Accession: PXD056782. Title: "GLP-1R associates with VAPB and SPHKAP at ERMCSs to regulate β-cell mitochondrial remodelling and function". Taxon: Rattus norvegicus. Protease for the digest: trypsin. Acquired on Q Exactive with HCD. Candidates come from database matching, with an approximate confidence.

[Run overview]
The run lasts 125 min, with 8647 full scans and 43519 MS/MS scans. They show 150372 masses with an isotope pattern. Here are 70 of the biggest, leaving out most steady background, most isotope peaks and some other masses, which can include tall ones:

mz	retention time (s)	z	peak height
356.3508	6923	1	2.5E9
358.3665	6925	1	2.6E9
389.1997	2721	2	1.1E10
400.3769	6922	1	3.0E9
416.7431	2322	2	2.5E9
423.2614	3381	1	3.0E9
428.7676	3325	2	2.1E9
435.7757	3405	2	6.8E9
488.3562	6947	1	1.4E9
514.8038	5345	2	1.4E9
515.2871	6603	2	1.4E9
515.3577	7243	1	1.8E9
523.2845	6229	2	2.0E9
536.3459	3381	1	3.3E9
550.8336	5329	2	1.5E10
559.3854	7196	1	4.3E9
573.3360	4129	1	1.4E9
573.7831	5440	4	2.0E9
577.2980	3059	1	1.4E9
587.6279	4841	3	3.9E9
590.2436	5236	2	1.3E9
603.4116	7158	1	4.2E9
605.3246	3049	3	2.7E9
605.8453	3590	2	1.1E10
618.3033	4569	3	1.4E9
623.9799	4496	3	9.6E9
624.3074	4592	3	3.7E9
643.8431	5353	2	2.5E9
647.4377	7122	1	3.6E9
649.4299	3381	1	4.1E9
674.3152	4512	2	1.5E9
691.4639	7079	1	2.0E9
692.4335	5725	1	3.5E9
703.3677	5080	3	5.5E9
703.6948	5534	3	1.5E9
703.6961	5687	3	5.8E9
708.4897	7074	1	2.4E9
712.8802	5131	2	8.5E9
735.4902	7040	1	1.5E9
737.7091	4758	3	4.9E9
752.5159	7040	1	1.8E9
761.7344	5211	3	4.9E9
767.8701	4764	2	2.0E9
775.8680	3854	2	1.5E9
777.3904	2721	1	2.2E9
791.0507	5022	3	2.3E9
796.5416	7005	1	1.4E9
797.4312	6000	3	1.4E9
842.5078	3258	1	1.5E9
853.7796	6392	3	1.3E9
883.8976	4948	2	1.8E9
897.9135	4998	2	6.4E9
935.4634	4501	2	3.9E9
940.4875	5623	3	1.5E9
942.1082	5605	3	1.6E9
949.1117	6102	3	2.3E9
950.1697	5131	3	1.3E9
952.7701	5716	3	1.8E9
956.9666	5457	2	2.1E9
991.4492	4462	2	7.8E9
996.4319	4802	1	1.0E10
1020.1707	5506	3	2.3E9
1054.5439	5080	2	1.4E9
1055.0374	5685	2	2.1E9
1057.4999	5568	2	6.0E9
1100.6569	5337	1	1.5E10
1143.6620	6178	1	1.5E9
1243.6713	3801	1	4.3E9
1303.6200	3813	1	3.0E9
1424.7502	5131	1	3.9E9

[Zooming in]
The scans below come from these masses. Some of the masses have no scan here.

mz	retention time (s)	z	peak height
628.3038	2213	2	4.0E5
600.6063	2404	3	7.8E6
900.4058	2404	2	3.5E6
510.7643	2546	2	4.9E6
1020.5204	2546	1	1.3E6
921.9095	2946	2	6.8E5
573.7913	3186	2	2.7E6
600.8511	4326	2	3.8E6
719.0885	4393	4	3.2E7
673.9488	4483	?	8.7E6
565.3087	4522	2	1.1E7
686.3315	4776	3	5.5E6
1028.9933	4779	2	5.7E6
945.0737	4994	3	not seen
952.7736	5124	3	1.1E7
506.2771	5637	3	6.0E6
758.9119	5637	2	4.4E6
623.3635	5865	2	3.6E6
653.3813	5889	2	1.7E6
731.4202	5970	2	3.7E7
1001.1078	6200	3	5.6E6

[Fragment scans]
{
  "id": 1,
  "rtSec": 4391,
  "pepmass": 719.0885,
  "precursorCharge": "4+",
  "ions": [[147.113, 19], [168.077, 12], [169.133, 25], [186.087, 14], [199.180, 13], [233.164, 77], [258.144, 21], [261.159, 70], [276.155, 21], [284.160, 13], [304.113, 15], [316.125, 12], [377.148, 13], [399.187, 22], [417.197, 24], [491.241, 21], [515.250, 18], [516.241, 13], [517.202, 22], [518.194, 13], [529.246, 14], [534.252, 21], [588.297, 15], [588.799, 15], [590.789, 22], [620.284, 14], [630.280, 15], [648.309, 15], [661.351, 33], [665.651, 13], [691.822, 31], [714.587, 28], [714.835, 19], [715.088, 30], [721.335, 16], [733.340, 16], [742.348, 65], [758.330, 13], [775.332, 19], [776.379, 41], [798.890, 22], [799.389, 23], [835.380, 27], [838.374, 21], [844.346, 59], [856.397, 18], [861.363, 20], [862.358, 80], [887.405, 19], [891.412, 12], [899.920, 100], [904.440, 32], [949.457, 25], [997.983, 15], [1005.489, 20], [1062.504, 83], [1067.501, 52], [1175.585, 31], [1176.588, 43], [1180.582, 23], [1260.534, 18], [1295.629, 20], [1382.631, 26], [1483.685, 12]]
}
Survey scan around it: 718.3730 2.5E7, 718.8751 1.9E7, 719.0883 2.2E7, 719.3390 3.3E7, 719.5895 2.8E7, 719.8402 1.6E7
Fragment matches:
m/z 147.113: y_1 +K
m/z 276.155: y_2 +E
m/z 661.351: y_5 +KQE
m/z 776.379: y_6 +D
m/z 904.440: y_7 +Q
m/z 1067.501: y_8 +Y
m/z 534.252: y_8^2
m/z 1180.582: y_9 +L
m/z 590.789: y_9^2
m/z 648.309: y_10^2 +D
m/z 1382.631: y_11 +S
m/z 691.822: y_11^2
m/z 1483.685: y_12 +T
m/z 742.348: y_12^2
m/z 798.890: y_13^2 +L
m/z 856.397: y_14^2 +D
m/z 899.920: y_15^2 +S
m/z 949.457: y_16^2 +V
m/z 997.983: y_17^2 +P
m/z 665.651: y_17^3
m/z 186.087: b_2 +QG
m/z 258.144: y_2-18
m/z 515.250: y_4-18
m/z 887.405: y_7-17
m/z 733.340: y_12-18^2
m/z 891.412: y_15-17^2
m/z 168.077: b_2-18
m/z 316.125: b_3-17
m/z 517.202: b_5-18
m/z 518.194: b_5-17
m/z 775.332: b_7-17
m/z 861.363: b_8-18
m/z 862.358: b_8-17
m/z 529.246: b_10-18^2
m/z 1260.534: b_12-17
m/z 630.280: b_12-18^2
m/z 838.374: b_16-18^2
m/z 714.587: prec-18^4
m/z 714.835: prec-17^4
m/z 284.160: int SPV
m/z 304.113: int TSD
m/z 399.187: int PVSD
m/z 417.197: int SDLT
m/z 715.088: prec-17^4 M+1
m/z 799.389: y_13^2 M+1
Assignment: QGFSDKESPVSDLTSDLYQDKQEEK
Estimated probability: 0.99
Probable co-eluting peptide: LFIGGLNTETNEK, charge 2, m/z 718.38; its peaks: b_2 261.159, y_5 620.284, y_6 721.335, y_7 835.380, y_9 1005.489, y_10 1062.504, y_11 1175.585

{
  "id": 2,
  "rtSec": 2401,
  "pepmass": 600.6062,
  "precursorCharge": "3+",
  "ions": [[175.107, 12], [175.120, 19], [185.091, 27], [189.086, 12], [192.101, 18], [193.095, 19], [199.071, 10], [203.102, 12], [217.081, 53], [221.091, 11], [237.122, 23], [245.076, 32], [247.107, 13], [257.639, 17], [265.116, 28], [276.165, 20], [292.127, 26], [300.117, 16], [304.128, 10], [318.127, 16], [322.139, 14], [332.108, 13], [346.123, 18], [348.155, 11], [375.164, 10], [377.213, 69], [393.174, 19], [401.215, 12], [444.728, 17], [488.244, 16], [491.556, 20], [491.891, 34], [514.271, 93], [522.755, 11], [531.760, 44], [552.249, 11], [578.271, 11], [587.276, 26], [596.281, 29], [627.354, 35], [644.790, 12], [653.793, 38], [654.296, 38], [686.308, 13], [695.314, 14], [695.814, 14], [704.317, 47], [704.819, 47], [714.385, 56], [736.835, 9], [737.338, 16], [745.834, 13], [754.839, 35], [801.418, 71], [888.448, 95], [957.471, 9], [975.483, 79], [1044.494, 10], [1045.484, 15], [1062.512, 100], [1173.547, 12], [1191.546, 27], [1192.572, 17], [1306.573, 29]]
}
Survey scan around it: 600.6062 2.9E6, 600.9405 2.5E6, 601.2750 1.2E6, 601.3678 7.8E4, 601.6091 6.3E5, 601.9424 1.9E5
Fragment matches:
m/z 175.120: y_1 +R
m/z 276.165: y_2 +T
m/z 377.213: y_3 +T
m/z 514.271: y_4 +H
m/z 257.639: y_4^2
m/z 627.354: y_5 +L
m/z 714.385: y_6 +S
m/z 801.418: y_7 +S
m/z 401.215: y_7^2
m/z 888.448: y_8 +S
m/z 444.728: y_8^2
m/z 975.483: y_9 +S
m/z 488.244: y_9^2
m/z 1062.512: y_10 +S
m/z 531.760: y_10^2
m/z 1191.546: y_11 +E
m/z 596.281: y_11^2
m/z 1306.573: y_12 +D
m/z 653.793: y_12^2
m/z 704.317: y_13^2 +T
m/z 754.839: y_14^2 +T
m/z 292.127: b_3 +AGY
m/z 393.174: b_4 +T
m/z 957.471: y_9-18
m/z 1044.494: y_10-18
m/z 1045.484: y_10-17
m/z 522.755: y_10-18^2
m/z 1173.547: y_11-18
m/z 587.276: y_11-18^2
m/z 644.790: y_12-18^2
m/z 695.314: y_13-18^2
m/z 745.834: y_14-18^2
m/z 375.164: b_4-18
m/z 175.107: int TT-28
m/z 185.091: int TT-18
m/z 189.086: int TD-28
m/z 193.095: int GY-28
m/z 199.071: int TD-18
m/z 203.102: int TT
m/z 217.081: int TD
m/z 221.091: int GY
m/z 237.122: int YT-28
m/z 245.076: int DE
m/z 247.107: int YT-18
m/z 265.116: int YT
m/z 300.117: int TTD-18
m/z 304.128: int GYT-18
m/z 318.127: int TTD
m/z 322.139: int GYT
m/z 332.108: int DES
m/z 346.123: int TDE
m/z 654.296: y_12^2 M+1
m/z 695.814: y_13-18^2 M+1
m/z 704.819: y_13^2 M+1
Assignment: AGYTTDESSSSSLHTTR
Estimated probability: 0.99

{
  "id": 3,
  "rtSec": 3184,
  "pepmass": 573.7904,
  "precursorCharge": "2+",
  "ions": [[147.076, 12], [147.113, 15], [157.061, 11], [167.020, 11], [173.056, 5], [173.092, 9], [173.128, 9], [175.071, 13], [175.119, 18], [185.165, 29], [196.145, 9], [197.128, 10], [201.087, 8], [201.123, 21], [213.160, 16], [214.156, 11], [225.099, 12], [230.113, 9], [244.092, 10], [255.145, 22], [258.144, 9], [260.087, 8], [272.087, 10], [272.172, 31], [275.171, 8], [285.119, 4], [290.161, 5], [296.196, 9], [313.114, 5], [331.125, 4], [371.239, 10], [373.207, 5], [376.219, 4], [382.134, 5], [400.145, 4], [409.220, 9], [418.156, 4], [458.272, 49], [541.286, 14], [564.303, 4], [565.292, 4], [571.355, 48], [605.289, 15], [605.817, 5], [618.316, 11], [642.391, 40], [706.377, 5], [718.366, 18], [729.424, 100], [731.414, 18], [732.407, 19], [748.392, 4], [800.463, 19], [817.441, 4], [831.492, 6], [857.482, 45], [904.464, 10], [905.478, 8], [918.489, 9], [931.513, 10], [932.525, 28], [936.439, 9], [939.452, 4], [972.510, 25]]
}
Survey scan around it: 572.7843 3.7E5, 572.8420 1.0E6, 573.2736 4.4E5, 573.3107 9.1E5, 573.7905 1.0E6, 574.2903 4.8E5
Fragment matches:
m/z 175.119: y_1 +R
m/z 272.172: y_2 +P
m/z 371.239: y_3 +V
m/z 458.272: y_4 +S
m/z 571.355: y_5 +L
m/z 642.391: y_6 +A
m/z 729.424: y_7 +S
m/z 800.463: y_8 +A
m/z 857.482: y_9 +G
m/z 972.510: y_10 +D
m/z 175.071: b_2 +SS
m/z 418.156: b_5 +DGA
m/z 255.145: y_2-17
m/z 157.061: b_2-18
m/z 272.087: b_3-18
m/z 400.145: b_5-18
m/z 147.076: a_2
m/z 173.056: int DG
m/z 173.128: int LS-28
m/z 197.128: int VP
m/z 201.123: int LS
m/z 230.113: int ASA
m/z 244.092: int DGA
m/z 260.087: int SDG
m/z 331.125: int SDGA
Assignment: SSDGASALSVPR
Estimated probability: 0.99

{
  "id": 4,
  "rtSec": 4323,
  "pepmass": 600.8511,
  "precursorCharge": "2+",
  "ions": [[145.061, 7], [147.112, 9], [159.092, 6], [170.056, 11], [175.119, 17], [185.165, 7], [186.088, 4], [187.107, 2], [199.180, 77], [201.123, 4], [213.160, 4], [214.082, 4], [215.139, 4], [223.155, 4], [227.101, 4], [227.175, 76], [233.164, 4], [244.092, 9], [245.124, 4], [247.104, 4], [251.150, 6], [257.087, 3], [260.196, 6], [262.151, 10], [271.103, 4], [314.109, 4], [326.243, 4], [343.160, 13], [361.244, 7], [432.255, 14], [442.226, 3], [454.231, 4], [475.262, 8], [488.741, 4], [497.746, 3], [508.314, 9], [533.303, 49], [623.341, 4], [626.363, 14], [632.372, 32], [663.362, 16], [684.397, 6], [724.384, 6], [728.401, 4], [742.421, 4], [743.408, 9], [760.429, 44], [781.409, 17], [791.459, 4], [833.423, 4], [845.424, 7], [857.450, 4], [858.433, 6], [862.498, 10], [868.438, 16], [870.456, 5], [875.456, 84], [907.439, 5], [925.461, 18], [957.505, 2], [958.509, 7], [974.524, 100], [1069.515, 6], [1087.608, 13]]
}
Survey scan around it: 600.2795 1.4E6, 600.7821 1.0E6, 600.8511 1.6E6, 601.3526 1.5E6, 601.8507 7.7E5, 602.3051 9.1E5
Fragment matches:
m/z 175.119: y_1 +R
m/z 262.151: y_2 +S
m/z 432.255: y_4 +GI
m/z 533.303: y_5 +T
m/z 632.372: y_6 +V
m/z 760.429: y_7 +Q
m/z 875.456: y_8 +D
m/z 974.524: y_9 +V
m/z 1087.608: y_10 +L
m/z 227.175: b_2 +IL
m/z 326.243: b_3 +V
m/z 245.124: y_2-17
m/z 742.421: y_7-18
m/z 743.408: y_7-17
m/z 857.450: y_8-18
m/z 858.433: y_8-17
m/z 957.505: y_9-17
m/z 199.180: a_2
m/z 185.165: int LV-28
m/z 201.123: int VT
m/z 213.160: int LV
m/z 244.092: int DQ
m/z 343.160: int VDQ
m/z 442.226: int VDQV
Assignment: ILVDQVTGISR
Estimated probability: 0.99

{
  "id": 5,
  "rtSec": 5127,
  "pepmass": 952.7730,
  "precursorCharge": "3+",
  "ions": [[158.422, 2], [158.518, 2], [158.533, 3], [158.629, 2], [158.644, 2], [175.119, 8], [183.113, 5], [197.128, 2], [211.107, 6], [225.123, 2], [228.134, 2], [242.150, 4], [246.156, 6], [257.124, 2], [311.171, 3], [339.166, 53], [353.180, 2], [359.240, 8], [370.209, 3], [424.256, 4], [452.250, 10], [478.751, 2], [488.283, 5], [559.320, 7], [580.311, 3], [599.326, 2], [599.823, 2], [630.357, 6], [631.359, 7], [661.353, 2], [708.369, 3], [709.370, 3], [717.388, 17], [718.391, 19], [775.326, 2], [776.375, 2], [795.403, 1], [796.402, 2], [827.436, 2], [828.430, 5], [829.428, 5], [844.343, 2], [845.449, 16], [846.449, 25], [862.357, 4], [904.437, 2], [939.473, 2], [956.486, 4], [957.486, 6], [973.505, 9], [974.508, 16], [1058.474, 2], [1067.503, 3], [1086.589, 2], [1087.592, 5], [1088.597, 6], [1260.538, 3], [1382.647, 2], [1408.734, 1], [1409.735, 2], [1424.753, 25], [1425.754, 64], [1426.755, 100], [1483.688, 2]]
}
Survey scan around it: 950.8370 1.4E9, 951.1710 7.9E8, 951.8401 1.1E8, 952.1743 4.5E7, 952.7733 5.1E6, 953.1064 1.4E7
Relative to scan 1, this peptide measures about 17.03 Da lighter. The peaks in common include scan 1's y_5, y_6, y_7, y_8, y_11 and y_12.
Fragment matches:
m/z 661.353: y_5
m/z 776.375: y_6 +D
m/z 904.437: y_7 +Q
m/z 1067.503: y_8 +Y
m/z 1382.647: y_11 +SDL
m/z 1483.688: y_12 +T
m/z 775.326: b_7
m/z 862.357: b_8 +S
m/z 1058.474: b_10 +PV
m/z 1260.538: b_12 +SD
m/z 844.343: b_8-18
Assignment: [-17.0265]-QGFSDKESPVSDLTSDLYQDKQEEK
Estimated probability: 0.90

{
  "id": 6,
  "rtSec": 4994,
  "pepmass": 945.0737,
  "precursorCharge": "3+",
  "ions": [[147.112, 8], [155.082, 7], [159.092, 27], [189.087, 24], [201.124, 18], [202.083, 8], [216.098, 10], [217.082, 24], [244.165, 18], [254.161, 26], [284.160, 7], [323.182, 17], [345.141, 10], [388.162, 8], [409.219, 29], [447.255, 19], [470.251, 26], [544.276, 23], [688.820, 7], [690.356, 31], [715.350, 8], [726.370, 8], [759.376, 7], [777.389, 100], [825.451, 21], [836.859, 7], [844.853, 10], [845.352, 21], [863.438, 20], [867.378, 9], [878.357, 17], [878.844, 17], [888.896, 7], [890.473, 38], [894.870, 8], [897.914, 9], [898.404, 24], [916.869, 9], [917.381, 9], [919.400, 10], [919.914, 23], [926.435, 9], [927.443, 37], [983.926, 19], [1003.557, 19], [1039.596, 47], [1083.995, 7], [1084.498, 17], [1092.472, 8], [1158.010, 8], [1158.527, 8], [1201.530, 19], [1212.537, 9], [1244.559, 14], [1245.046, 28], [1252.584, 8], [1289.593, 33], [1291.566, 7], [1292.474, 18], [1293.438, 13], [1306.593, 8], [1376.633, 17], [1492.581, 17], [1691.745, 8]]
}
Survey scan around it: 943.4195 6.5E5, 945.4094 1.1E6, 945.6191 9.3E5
Fragment matches:
m/z 409.219: y_3 +FSR
m/z 926.435: y_8
m/z 1289.593: y_11 +PEH
m/z 1376.633: y_12 +S
m/z 688.820: y_12^2
m/z 1691.745: y_15 +GQ[+0.9840]E
m/z 919.914: y_16^2 +F
m/z 1084.498: y_19^2 +SIE
m/z 1158.010: y_20^2 +M[+15.9949]
m/z 1201.530: y_21^2 +S
m/z 1245.046: y_22^2 +S
m/z 217.082: b_2 +SE
m/z 345.141: b_3 +Q
m/z 189.087: a_2
Assignment: SEQSSM[+15.9949]SIEFGQ[+0.9840]ESPEHSLAMDFSR
Estimated probability: 0.80

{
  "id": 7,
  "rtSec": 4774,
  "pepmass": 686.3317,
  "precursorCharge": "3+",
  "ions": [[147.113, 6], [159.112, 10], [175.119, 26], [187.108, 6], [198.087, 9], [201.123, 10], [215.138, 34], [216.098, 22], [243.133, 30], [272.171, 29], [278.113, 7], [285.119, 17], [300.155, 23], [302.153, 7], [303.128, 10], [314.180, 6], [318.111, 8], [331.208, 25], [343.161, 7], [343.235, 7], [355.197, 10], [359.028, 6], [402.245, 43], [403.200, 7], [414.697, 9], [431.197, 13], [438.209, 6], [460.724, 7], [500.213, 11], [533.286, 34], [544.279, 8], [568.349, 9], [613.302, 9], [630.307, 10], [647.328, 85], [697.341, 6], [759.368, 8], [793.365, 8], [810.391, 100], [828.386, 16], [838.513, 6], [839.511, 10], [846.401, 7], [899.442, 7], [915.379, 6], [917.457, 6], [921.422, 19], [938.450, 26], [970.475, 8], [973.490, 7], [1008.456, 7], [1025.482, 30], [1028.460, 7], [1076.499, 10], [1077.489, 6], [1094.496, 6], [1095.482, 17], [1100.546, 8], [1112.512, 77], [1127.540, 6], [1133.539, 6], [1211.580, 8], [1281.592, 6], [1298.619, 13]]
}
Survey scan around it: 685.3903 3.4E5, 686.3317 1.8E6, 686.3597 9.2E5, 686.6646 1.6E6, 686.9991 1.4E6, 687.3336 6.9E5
Fragment matches:
m/z 175.119: y_1 +R
m/z 331.208: y_3 +GV
m/z 402.245: y_4 +A
m/z 533.286: y_5 +M
m/z 647.328: y_6 +N
m/z 810.391: y_7 +Y
m/z 938.450: y_8 +Q
m/z 1025.482: y_9 +S
m/z 1112.512: y_10 +S
m/z 1211.580: y_11 +V
m/z 1298.619: y_12 +S
m/z 243.133: b_2 +LE
m/z 300.155: b_3 +G
m/z 431.197: b_4 +M
m/z 544.279: b_5 +L
m/z 759.368: b_7 +SQ
m/z 846.401: b_8 +S
m/z 314.180: y_3-17
m/z 630.307: y_6-17
m/z 793.365: y_7-17
m/z 921.422: y_8-17
m/z 1008.456: y_9-17
m/z 1094.496: y_10-18
m/z 1095.482: y_10-17
m/z 1281.592: y_12-17
m/z 613.302: b_6-18
m/z 828.386: b_8-18
m/z 215.138: a_2
m/z 403.200: a_4
m/z 159.112: int SV-28
m/z 187.108: int SV
m/z 198.087: int SQ-18
m/z 201.123: int LS
m/z 216.098: int SQ
m/z 278.113: int YN
m/z 285.119: int SQS-18
m/z 302.153: int GML
m/z 303.128: int SQS
m/z 318.111: int EGM
Assignment: LEGMLSQSVSSQYNMAGVR
Estimated probability: 0.99

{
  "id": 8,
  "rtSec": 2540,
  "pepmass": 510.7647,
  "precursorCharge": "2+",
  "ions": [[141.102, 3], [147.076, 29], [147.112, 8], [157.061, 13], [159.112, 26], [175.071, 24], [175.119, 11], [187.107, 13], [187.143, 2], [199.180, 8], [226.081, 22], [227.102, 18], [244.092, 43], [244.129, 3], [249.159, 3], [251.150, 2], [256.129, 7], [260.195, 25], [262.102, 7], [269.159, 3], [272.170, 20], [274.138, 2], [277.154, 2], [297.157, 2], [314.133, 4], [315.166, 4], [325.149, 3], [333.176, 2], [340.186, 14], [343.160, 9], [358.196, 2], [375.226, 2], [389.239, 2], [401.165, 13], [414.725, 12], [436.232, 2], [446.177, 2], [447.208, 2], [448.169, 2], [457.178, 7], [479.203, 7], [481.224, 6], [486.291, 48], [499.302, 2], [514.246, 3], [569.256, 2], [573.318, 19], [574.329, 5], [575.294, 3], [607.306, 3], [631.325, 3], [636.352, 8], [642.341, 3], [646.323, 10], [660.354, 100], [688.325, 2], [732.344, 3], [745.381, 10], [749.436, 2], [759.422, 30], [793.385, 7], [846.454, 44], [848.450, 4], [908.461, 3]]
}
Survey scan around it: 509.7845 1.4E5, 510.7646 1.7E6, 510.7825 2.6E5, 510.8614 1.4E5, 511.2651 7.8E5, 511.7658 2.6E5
Fragment matches:
m/z 147.112: y_1 +K
m/z 260.195: y_2 +L
m/z 389.239: y_3 +E
m/z 486.291: y_4 +P
m/z 573.318: y_5 +S
m/z 660.354: y_6 +S
m/z 759.422: y_7 +V
m/z 846.454: y_8 +S
m/z 175.071: b_2 +SS
m/z 262.102: b_3 +S
m/z 642.341: y_6-18
m/z 414.725: y_8-18^2
m/z 157.061: b_2-18
m/z 244.092: b_3-18
m/z 343.160: b_4-18
m/z 147.076: a_2
m/z 159.112: int SV-28
m/z 187.107: int SV
m/z 227.102: int PE
m/z 256.129: int SSV-18
m/z 274.138: int SSV
m/z 314.133: int SPE
m/z 340.186: int PEL
m/z 401.165: int SSPE
Assignment: SSSVSSPELK
Estimated probability: 0.99

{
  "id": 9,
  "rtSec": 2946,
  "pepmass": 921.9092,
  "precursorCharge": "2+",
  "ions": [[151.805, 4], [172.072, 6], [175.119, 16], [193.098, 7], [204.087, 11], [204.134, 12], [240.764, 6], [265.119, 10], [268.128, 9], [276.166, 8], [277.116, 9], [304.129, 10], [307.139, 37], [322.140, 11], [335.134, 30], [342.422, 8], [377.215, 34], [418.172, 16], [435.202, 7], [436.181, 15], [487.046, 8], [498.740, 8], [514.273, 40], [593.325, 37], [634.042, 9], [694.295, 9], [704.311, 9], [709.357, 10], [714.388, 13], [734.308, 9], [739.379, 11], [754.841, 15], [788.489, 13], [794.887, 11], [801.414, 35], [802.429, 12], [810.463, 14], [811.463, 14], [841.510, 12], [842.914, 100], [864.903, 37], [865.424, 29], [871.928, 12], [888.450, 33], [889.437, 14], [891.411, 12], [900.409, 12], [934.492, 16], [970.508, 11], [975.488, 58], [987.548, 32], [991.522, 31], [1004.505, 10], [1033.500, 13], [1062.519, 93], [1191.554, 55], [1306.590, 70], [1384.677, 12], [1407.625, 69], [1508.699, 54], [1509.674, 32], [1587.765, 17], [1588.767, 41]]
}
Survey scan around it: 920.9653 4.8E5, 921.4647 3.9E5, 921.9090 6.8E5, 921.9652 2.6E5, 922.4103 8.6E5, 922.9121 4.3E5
Against scan 2, this peptide measures about 43.01 Da heavier. Shared peaks include scan 2's y_7, y_8, y_9, y_10, y_11, y_12, y_13^2 and y_14^2. Moved by the same mass: that scan's b_3 to 335.134, b_4 to 436.181.
Fragment matches:
m/z 175.119: y_1 +R
m/z 276.166: y_2 +T
m/z 377.215: y_3 +T
m/z 514.273: y_4 +H
m/z 714.388: y_6 +SL
m/z 801.414: y_7 +S
m/z 888.450: y_8 +S
m/z 975.488: y_9 +S
m/z 1062.519: y_10 +S
m/z 1191.554: y_11 +E
m/z 1306.590: y_12 +D
m/z 1407.625: y_13 +T
m/z 704.311: y_13^2
m/z 1508.699: y_14 +T
m/z 754.841: y_14^2
m/z 864.903: y_16^2 +GY
m/z 172.072: b_2 +[+43.0058]-AG
m/z 335.134: b_3 +Y
m/z 436.181: b_4 +T
m/z 418.172: b_4-18
m/z 307.139: a_3
m/z 265.119: int YT
m/z 304.129: int GYT-18
m/z 322.140: int GYT
Assignment: [+43.0058]-AGYTTDESSSSSLHTTR
Estimated probability: 0.85

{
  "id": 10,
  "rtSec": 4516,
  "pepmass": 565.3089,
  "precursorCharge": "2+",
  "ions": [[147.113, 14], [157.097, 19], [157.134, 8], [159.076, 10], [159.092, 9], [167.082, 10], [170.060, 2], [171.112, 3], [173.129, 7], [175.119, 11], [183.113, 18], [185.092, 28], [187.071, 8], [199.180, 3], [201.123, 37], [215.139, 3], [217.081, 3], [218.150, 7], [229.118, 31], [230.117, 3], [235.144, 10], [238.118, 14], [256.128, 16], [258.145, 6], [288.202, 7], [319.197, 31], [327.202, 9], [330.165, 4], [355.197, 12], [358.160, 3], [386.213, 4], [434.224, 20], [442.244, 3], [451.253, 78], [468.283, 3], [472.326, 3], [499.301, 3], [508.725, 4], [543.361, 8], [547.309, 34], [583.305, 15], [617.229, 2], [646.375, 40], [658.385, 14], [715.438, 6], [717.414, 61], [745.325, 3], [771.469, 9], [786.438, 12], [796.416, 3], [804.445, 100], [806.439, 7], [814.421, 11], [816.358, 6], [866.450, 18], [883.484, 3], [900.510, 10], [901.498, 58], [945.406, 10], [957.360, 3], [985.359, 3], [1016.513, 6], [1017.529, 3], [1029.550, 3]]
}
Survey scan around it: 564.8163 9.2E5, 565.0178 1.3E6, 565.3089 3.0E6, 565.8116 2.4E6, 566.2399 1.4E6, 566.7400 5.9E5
Fragment matches:
m/z 147.113: y_1 +K
m/z 218.150: y_2 +A
m/z 319.197: y_3 +T
m/z 434.224: y_4 +D
m/z 547.309: y_5 +L
m/z 646.375: y_6 +V
m/z 717.414: y_7 +A
m/z 804.445: y_8 +S
m/z 901.498: y_9 +P
m/z 451.253: y_9^2
m/z 229.118: b_2 +LD
m/z 583.305: b_6
m/z 786.438: y_8-18
m/z 883.484: y_9-18
m/z 442.244: y_9-18^2
m/z 201.123: a_2
m/z 157.097: int PS-28
m/z 159.076: int SA
m/z 167.082: int PS-18
m/z 171.112: int AV
m/z 185.092: int PS
m/z 217.081: int DT
m/z 238.118: int PSA-18
m/z 256.128: int PSA
m/z 258.145: int SAV
m/z 330.165: int LDT
m/z 355.197: int PSAV
m/z 468.283: int PSAVL
Assignment: LDPSAVLDTAK
Estimated probability: 0.99

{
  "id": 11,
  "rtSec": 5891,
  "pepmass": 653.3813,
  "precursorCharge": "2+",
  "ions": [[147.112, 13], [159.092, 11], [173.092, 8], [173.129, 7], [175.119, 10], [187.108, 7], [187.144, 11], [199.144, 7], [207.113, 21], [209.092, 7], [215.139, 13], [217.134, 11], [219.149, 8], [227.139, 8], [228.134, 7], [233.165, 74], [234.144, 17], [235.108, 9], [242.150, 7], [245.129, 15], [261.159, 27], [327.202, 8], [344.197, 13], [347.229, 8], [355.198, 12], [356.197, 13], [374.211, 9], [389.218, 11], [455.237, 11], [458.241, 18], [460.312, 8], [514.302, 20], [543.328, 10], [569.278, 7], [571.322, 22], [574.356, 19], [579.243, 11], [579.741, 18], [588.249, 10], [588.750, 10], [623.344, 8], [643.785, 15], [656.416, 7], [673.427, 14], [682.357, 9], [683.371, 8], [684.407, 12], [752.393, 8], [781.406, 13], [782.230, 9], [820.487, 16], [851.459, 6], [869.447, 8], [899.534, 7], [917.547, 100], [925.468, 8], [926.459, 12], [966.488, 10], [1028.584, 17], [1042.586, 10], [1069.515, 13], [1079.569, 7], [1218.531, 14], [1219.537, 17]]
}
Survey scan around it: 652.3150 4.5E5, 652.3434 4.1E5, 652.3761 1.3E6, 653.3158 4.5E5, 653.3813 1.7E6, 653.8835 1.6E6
Fragment matches:
m/z 147.112: y_1 +K
m/z 234.144: y_2 +S
m/z 347.229: y_3 +L
m/z 460.312: y_4 +L
m/z 574.356: y_5 +N
m/z 673.427: y_6 +V
m/z 820.487: y_7 +F
m/z 917.547: y_8 +P
m/z 261.159: b_2 +FL
m/z 389.218: b_3 +Q
m/z 899.534: y_8-18
m/z 1028.584: y_9-17
m/z 514.302: y_9-18^2
m/z 233.165: a_2
m/z 327.202: int VNL
m/z 344.197: int PFV
m/z 458.241: int PFVN
m/z 571.322: int PFVNL
m/z 684.407: int PFVNLL
Assignment: FLQPFVNLLSK
Estimated probability: 0.99

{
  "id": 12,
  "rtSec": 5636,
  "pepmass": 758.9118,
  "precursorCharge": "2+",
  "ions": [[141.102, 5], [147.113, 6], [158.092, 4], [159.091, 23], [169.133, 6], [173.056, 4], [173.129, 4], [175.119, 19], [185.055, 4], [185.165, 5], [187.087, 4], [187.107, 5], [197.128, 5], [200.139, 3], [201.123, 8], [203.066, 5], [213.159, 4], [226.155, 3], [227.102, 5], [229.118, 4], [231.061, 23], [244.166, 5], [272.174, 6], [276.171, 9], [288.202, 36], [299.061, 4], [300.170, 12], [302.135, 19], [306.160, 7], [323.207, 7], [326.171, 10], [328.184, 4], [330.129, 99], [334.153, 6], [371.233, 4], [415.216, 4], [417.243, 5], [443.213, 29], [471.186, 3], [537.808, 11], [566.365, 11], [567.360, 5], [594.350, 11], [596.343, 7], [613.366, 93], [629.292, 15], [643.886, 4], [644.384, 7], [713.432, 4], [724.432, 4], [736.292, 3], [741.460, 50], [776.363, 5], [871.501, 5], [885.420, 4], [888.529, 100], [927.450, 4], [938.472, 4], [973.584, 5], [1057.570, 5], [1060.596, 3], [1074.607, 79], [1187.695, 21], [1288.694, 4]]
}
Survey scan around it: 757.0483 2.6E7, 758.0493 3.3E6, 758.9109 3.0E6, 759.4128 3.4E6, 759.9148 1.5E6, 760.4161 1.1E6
Fragment matches:
m/z 175.119: y_1 +R
m/z 288.202: y_2 +L
m/z 417.243: y_3 +E
m/z 613.366: y_5 +PV
m/z 741.460: y_6 +K
m/z 371.233: y_6^2
m/z 888.529: y_7 +F
m/z 1074.607: y_8 +W
m/z 537.808: y_8^2
m/z 1187.695: y_9 +L
m/z 594.350: y_9^2
m/z 643.886: y_10^2 +V
m/z 231.061: b_2 +DD
m/z 330.129: b_3 +V
m/z 443.213: b_4 +L
m/z 629.292: b_5 +W
m/z 776.363: b_6 +F
m/z 158.092: y_1-17
m/z 596.343: y_5-17
m/z 724.432: y_6-17
m/z 871.501: y_7-17
m/z 203.066: a_2
m/z 302.135: a_3
m/z 415.216: a_4
m/z 169.133: int PV-28
m/z 185.165: int VL-28
m/z 197.128: int PV
m/z 201.123: int VE-28
m/z 213.159: int VL
m/z 226.155: int KP
m/z 229.118: int VE
m/z 272.174: int LW-28
m/z 276.171: int FK
m/z 300.170: int LW
m/z 306.160: int WF-28
m/z 326.171: int PVE
m/z 328.184: int DVL
m/z 334.153: int WF
m/z 159.091: immonium W
m/z 644.384: y_10^2 M+1
Assignment: DDVLWFKPVELR
Estimated probability: 0.99

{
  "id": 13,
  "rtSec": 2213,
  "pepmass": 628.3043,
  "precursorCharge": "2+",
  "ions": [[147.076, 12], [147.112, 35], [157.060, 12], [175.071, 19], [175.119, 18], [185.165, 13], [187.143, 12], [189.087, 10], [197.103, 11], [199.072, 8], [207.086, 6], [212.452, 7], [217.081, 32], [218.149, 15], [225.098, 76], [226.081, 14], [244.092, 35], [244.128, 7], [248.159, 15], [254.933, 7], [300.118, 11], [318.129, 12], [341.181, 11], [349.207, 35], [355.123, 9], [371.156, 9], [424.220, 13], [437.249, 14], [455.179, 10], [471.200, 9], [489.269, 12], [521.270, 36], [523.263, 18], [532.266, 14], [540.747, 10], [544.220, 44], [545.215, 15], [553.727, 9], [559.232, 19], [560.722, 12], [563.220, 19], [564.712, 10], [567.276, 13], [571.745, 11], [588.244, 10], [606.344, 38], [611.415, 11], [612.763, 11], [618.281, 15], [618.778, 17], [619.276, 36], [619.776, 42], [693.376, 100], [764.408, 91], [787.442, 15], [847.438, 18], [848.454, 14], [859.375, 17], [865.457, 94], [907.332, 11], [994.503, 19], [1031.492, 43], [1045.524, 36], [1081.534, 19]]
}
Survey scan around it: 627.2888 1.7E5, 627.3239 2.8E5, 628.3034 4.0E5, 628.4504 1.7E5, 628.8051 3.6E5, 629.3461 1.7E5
Fragment matches:
m/z 147.112: y_1 +K
m/z 248.159: y_2 +T
m/z 349.207: y_3 +T
m/z 606.344: y_6 +SGL
m/z 693.376: y_7 +S
m/z 764.408: y_8 +A
m/z 865.457: y_9 +T
m/z 994.503: y_10 +E
m/z 1081.534: y_11 +S
m/z 175.071: b_2 +SS
m/z 532.266: y_11-18^2
m/z 157.060: b_2-18
m/z 244.092: b_3-18
m/z 545.215: b_6-18
m/z 147.076: a_2
m/z 189.087: int SE-28
m/z 199.072: int SE-18
m/z 217.081: int SE
m/z 300.118: int SET-18
m/z 318.129: int SET
Assignment: SSSETASSGLTTK
Estimated probability: 0.99

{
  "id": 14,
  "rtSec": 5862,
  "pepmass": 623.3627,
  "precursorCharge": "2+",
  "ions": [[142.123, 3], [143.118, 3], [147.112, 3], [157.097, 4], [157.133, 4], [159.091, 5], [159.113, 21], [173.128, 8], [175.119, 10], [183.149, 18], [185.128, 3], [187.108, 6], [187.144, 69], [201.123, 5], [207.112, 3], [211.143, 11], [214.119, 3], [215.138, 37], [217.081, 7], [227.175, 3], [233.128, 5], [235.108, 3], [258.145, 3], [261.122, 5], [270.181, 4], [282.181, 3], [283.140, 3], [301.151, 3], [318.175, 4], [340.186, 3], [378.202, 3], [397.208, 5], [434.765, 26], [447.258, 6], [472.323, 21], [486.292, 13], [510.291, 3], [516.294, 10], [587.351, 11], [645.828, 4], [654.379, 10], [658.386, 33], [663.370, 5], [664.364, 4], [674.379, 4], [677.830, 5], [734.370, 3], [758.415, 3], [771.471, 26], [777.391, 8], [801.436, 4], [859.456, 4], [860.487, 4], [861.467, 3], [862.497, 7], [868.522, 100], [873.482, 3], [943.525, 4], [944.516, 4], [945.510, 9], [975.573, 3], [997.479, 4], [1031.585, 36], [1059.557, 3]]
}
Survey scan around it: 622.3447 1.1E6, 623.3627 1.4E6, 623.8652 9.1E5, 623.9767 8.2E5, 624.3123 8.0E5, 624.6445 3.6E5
Fragment matches: no assignments
Assignment: unassigned

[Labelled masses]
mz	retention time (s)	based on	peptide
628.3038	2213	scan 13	SSSETASSGLTTK
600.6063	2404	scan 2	AGYTTDESSSSSLHTTR
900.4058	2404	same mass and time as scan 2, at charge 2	AGYTTDESSSSSLHTTR
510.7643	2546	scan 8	SSSVSSPELK
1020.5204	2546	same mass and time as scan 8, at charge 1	SSSVSSPELK
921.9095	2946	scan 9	[+43.0058]-AGYTTDESSSSSLHTTR
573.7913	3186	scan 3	SSDGASALSVPR
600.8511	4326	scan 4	ILVDQVTGISR
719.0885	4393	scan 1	QGFSDKESPVSDLTSDLYQDKQEEK
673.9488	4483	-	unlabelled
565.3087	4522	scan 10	LDPSAVLDTAK
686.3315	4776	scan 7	LEGMLSQSVSSQYNMAGVR
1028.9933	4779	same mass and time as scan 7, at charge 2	LEGMLSQSVSSQYNMAGVR
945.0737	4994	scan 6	SEQSSM[+15.9949]SIEFGQ[+0.9840]ESPEHSLAMDFSR (uncertain)
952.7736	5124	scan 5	[-17.0265]-QGFSDKESPVSDLTSDLYQDKQEEK
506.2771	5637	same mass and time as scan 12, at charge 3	DDVLWFKPVELR
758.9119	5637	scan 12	DDVLWFKPVELR
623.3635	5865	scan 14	unlabelled
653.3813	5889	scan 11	FLQPFVNLLSK
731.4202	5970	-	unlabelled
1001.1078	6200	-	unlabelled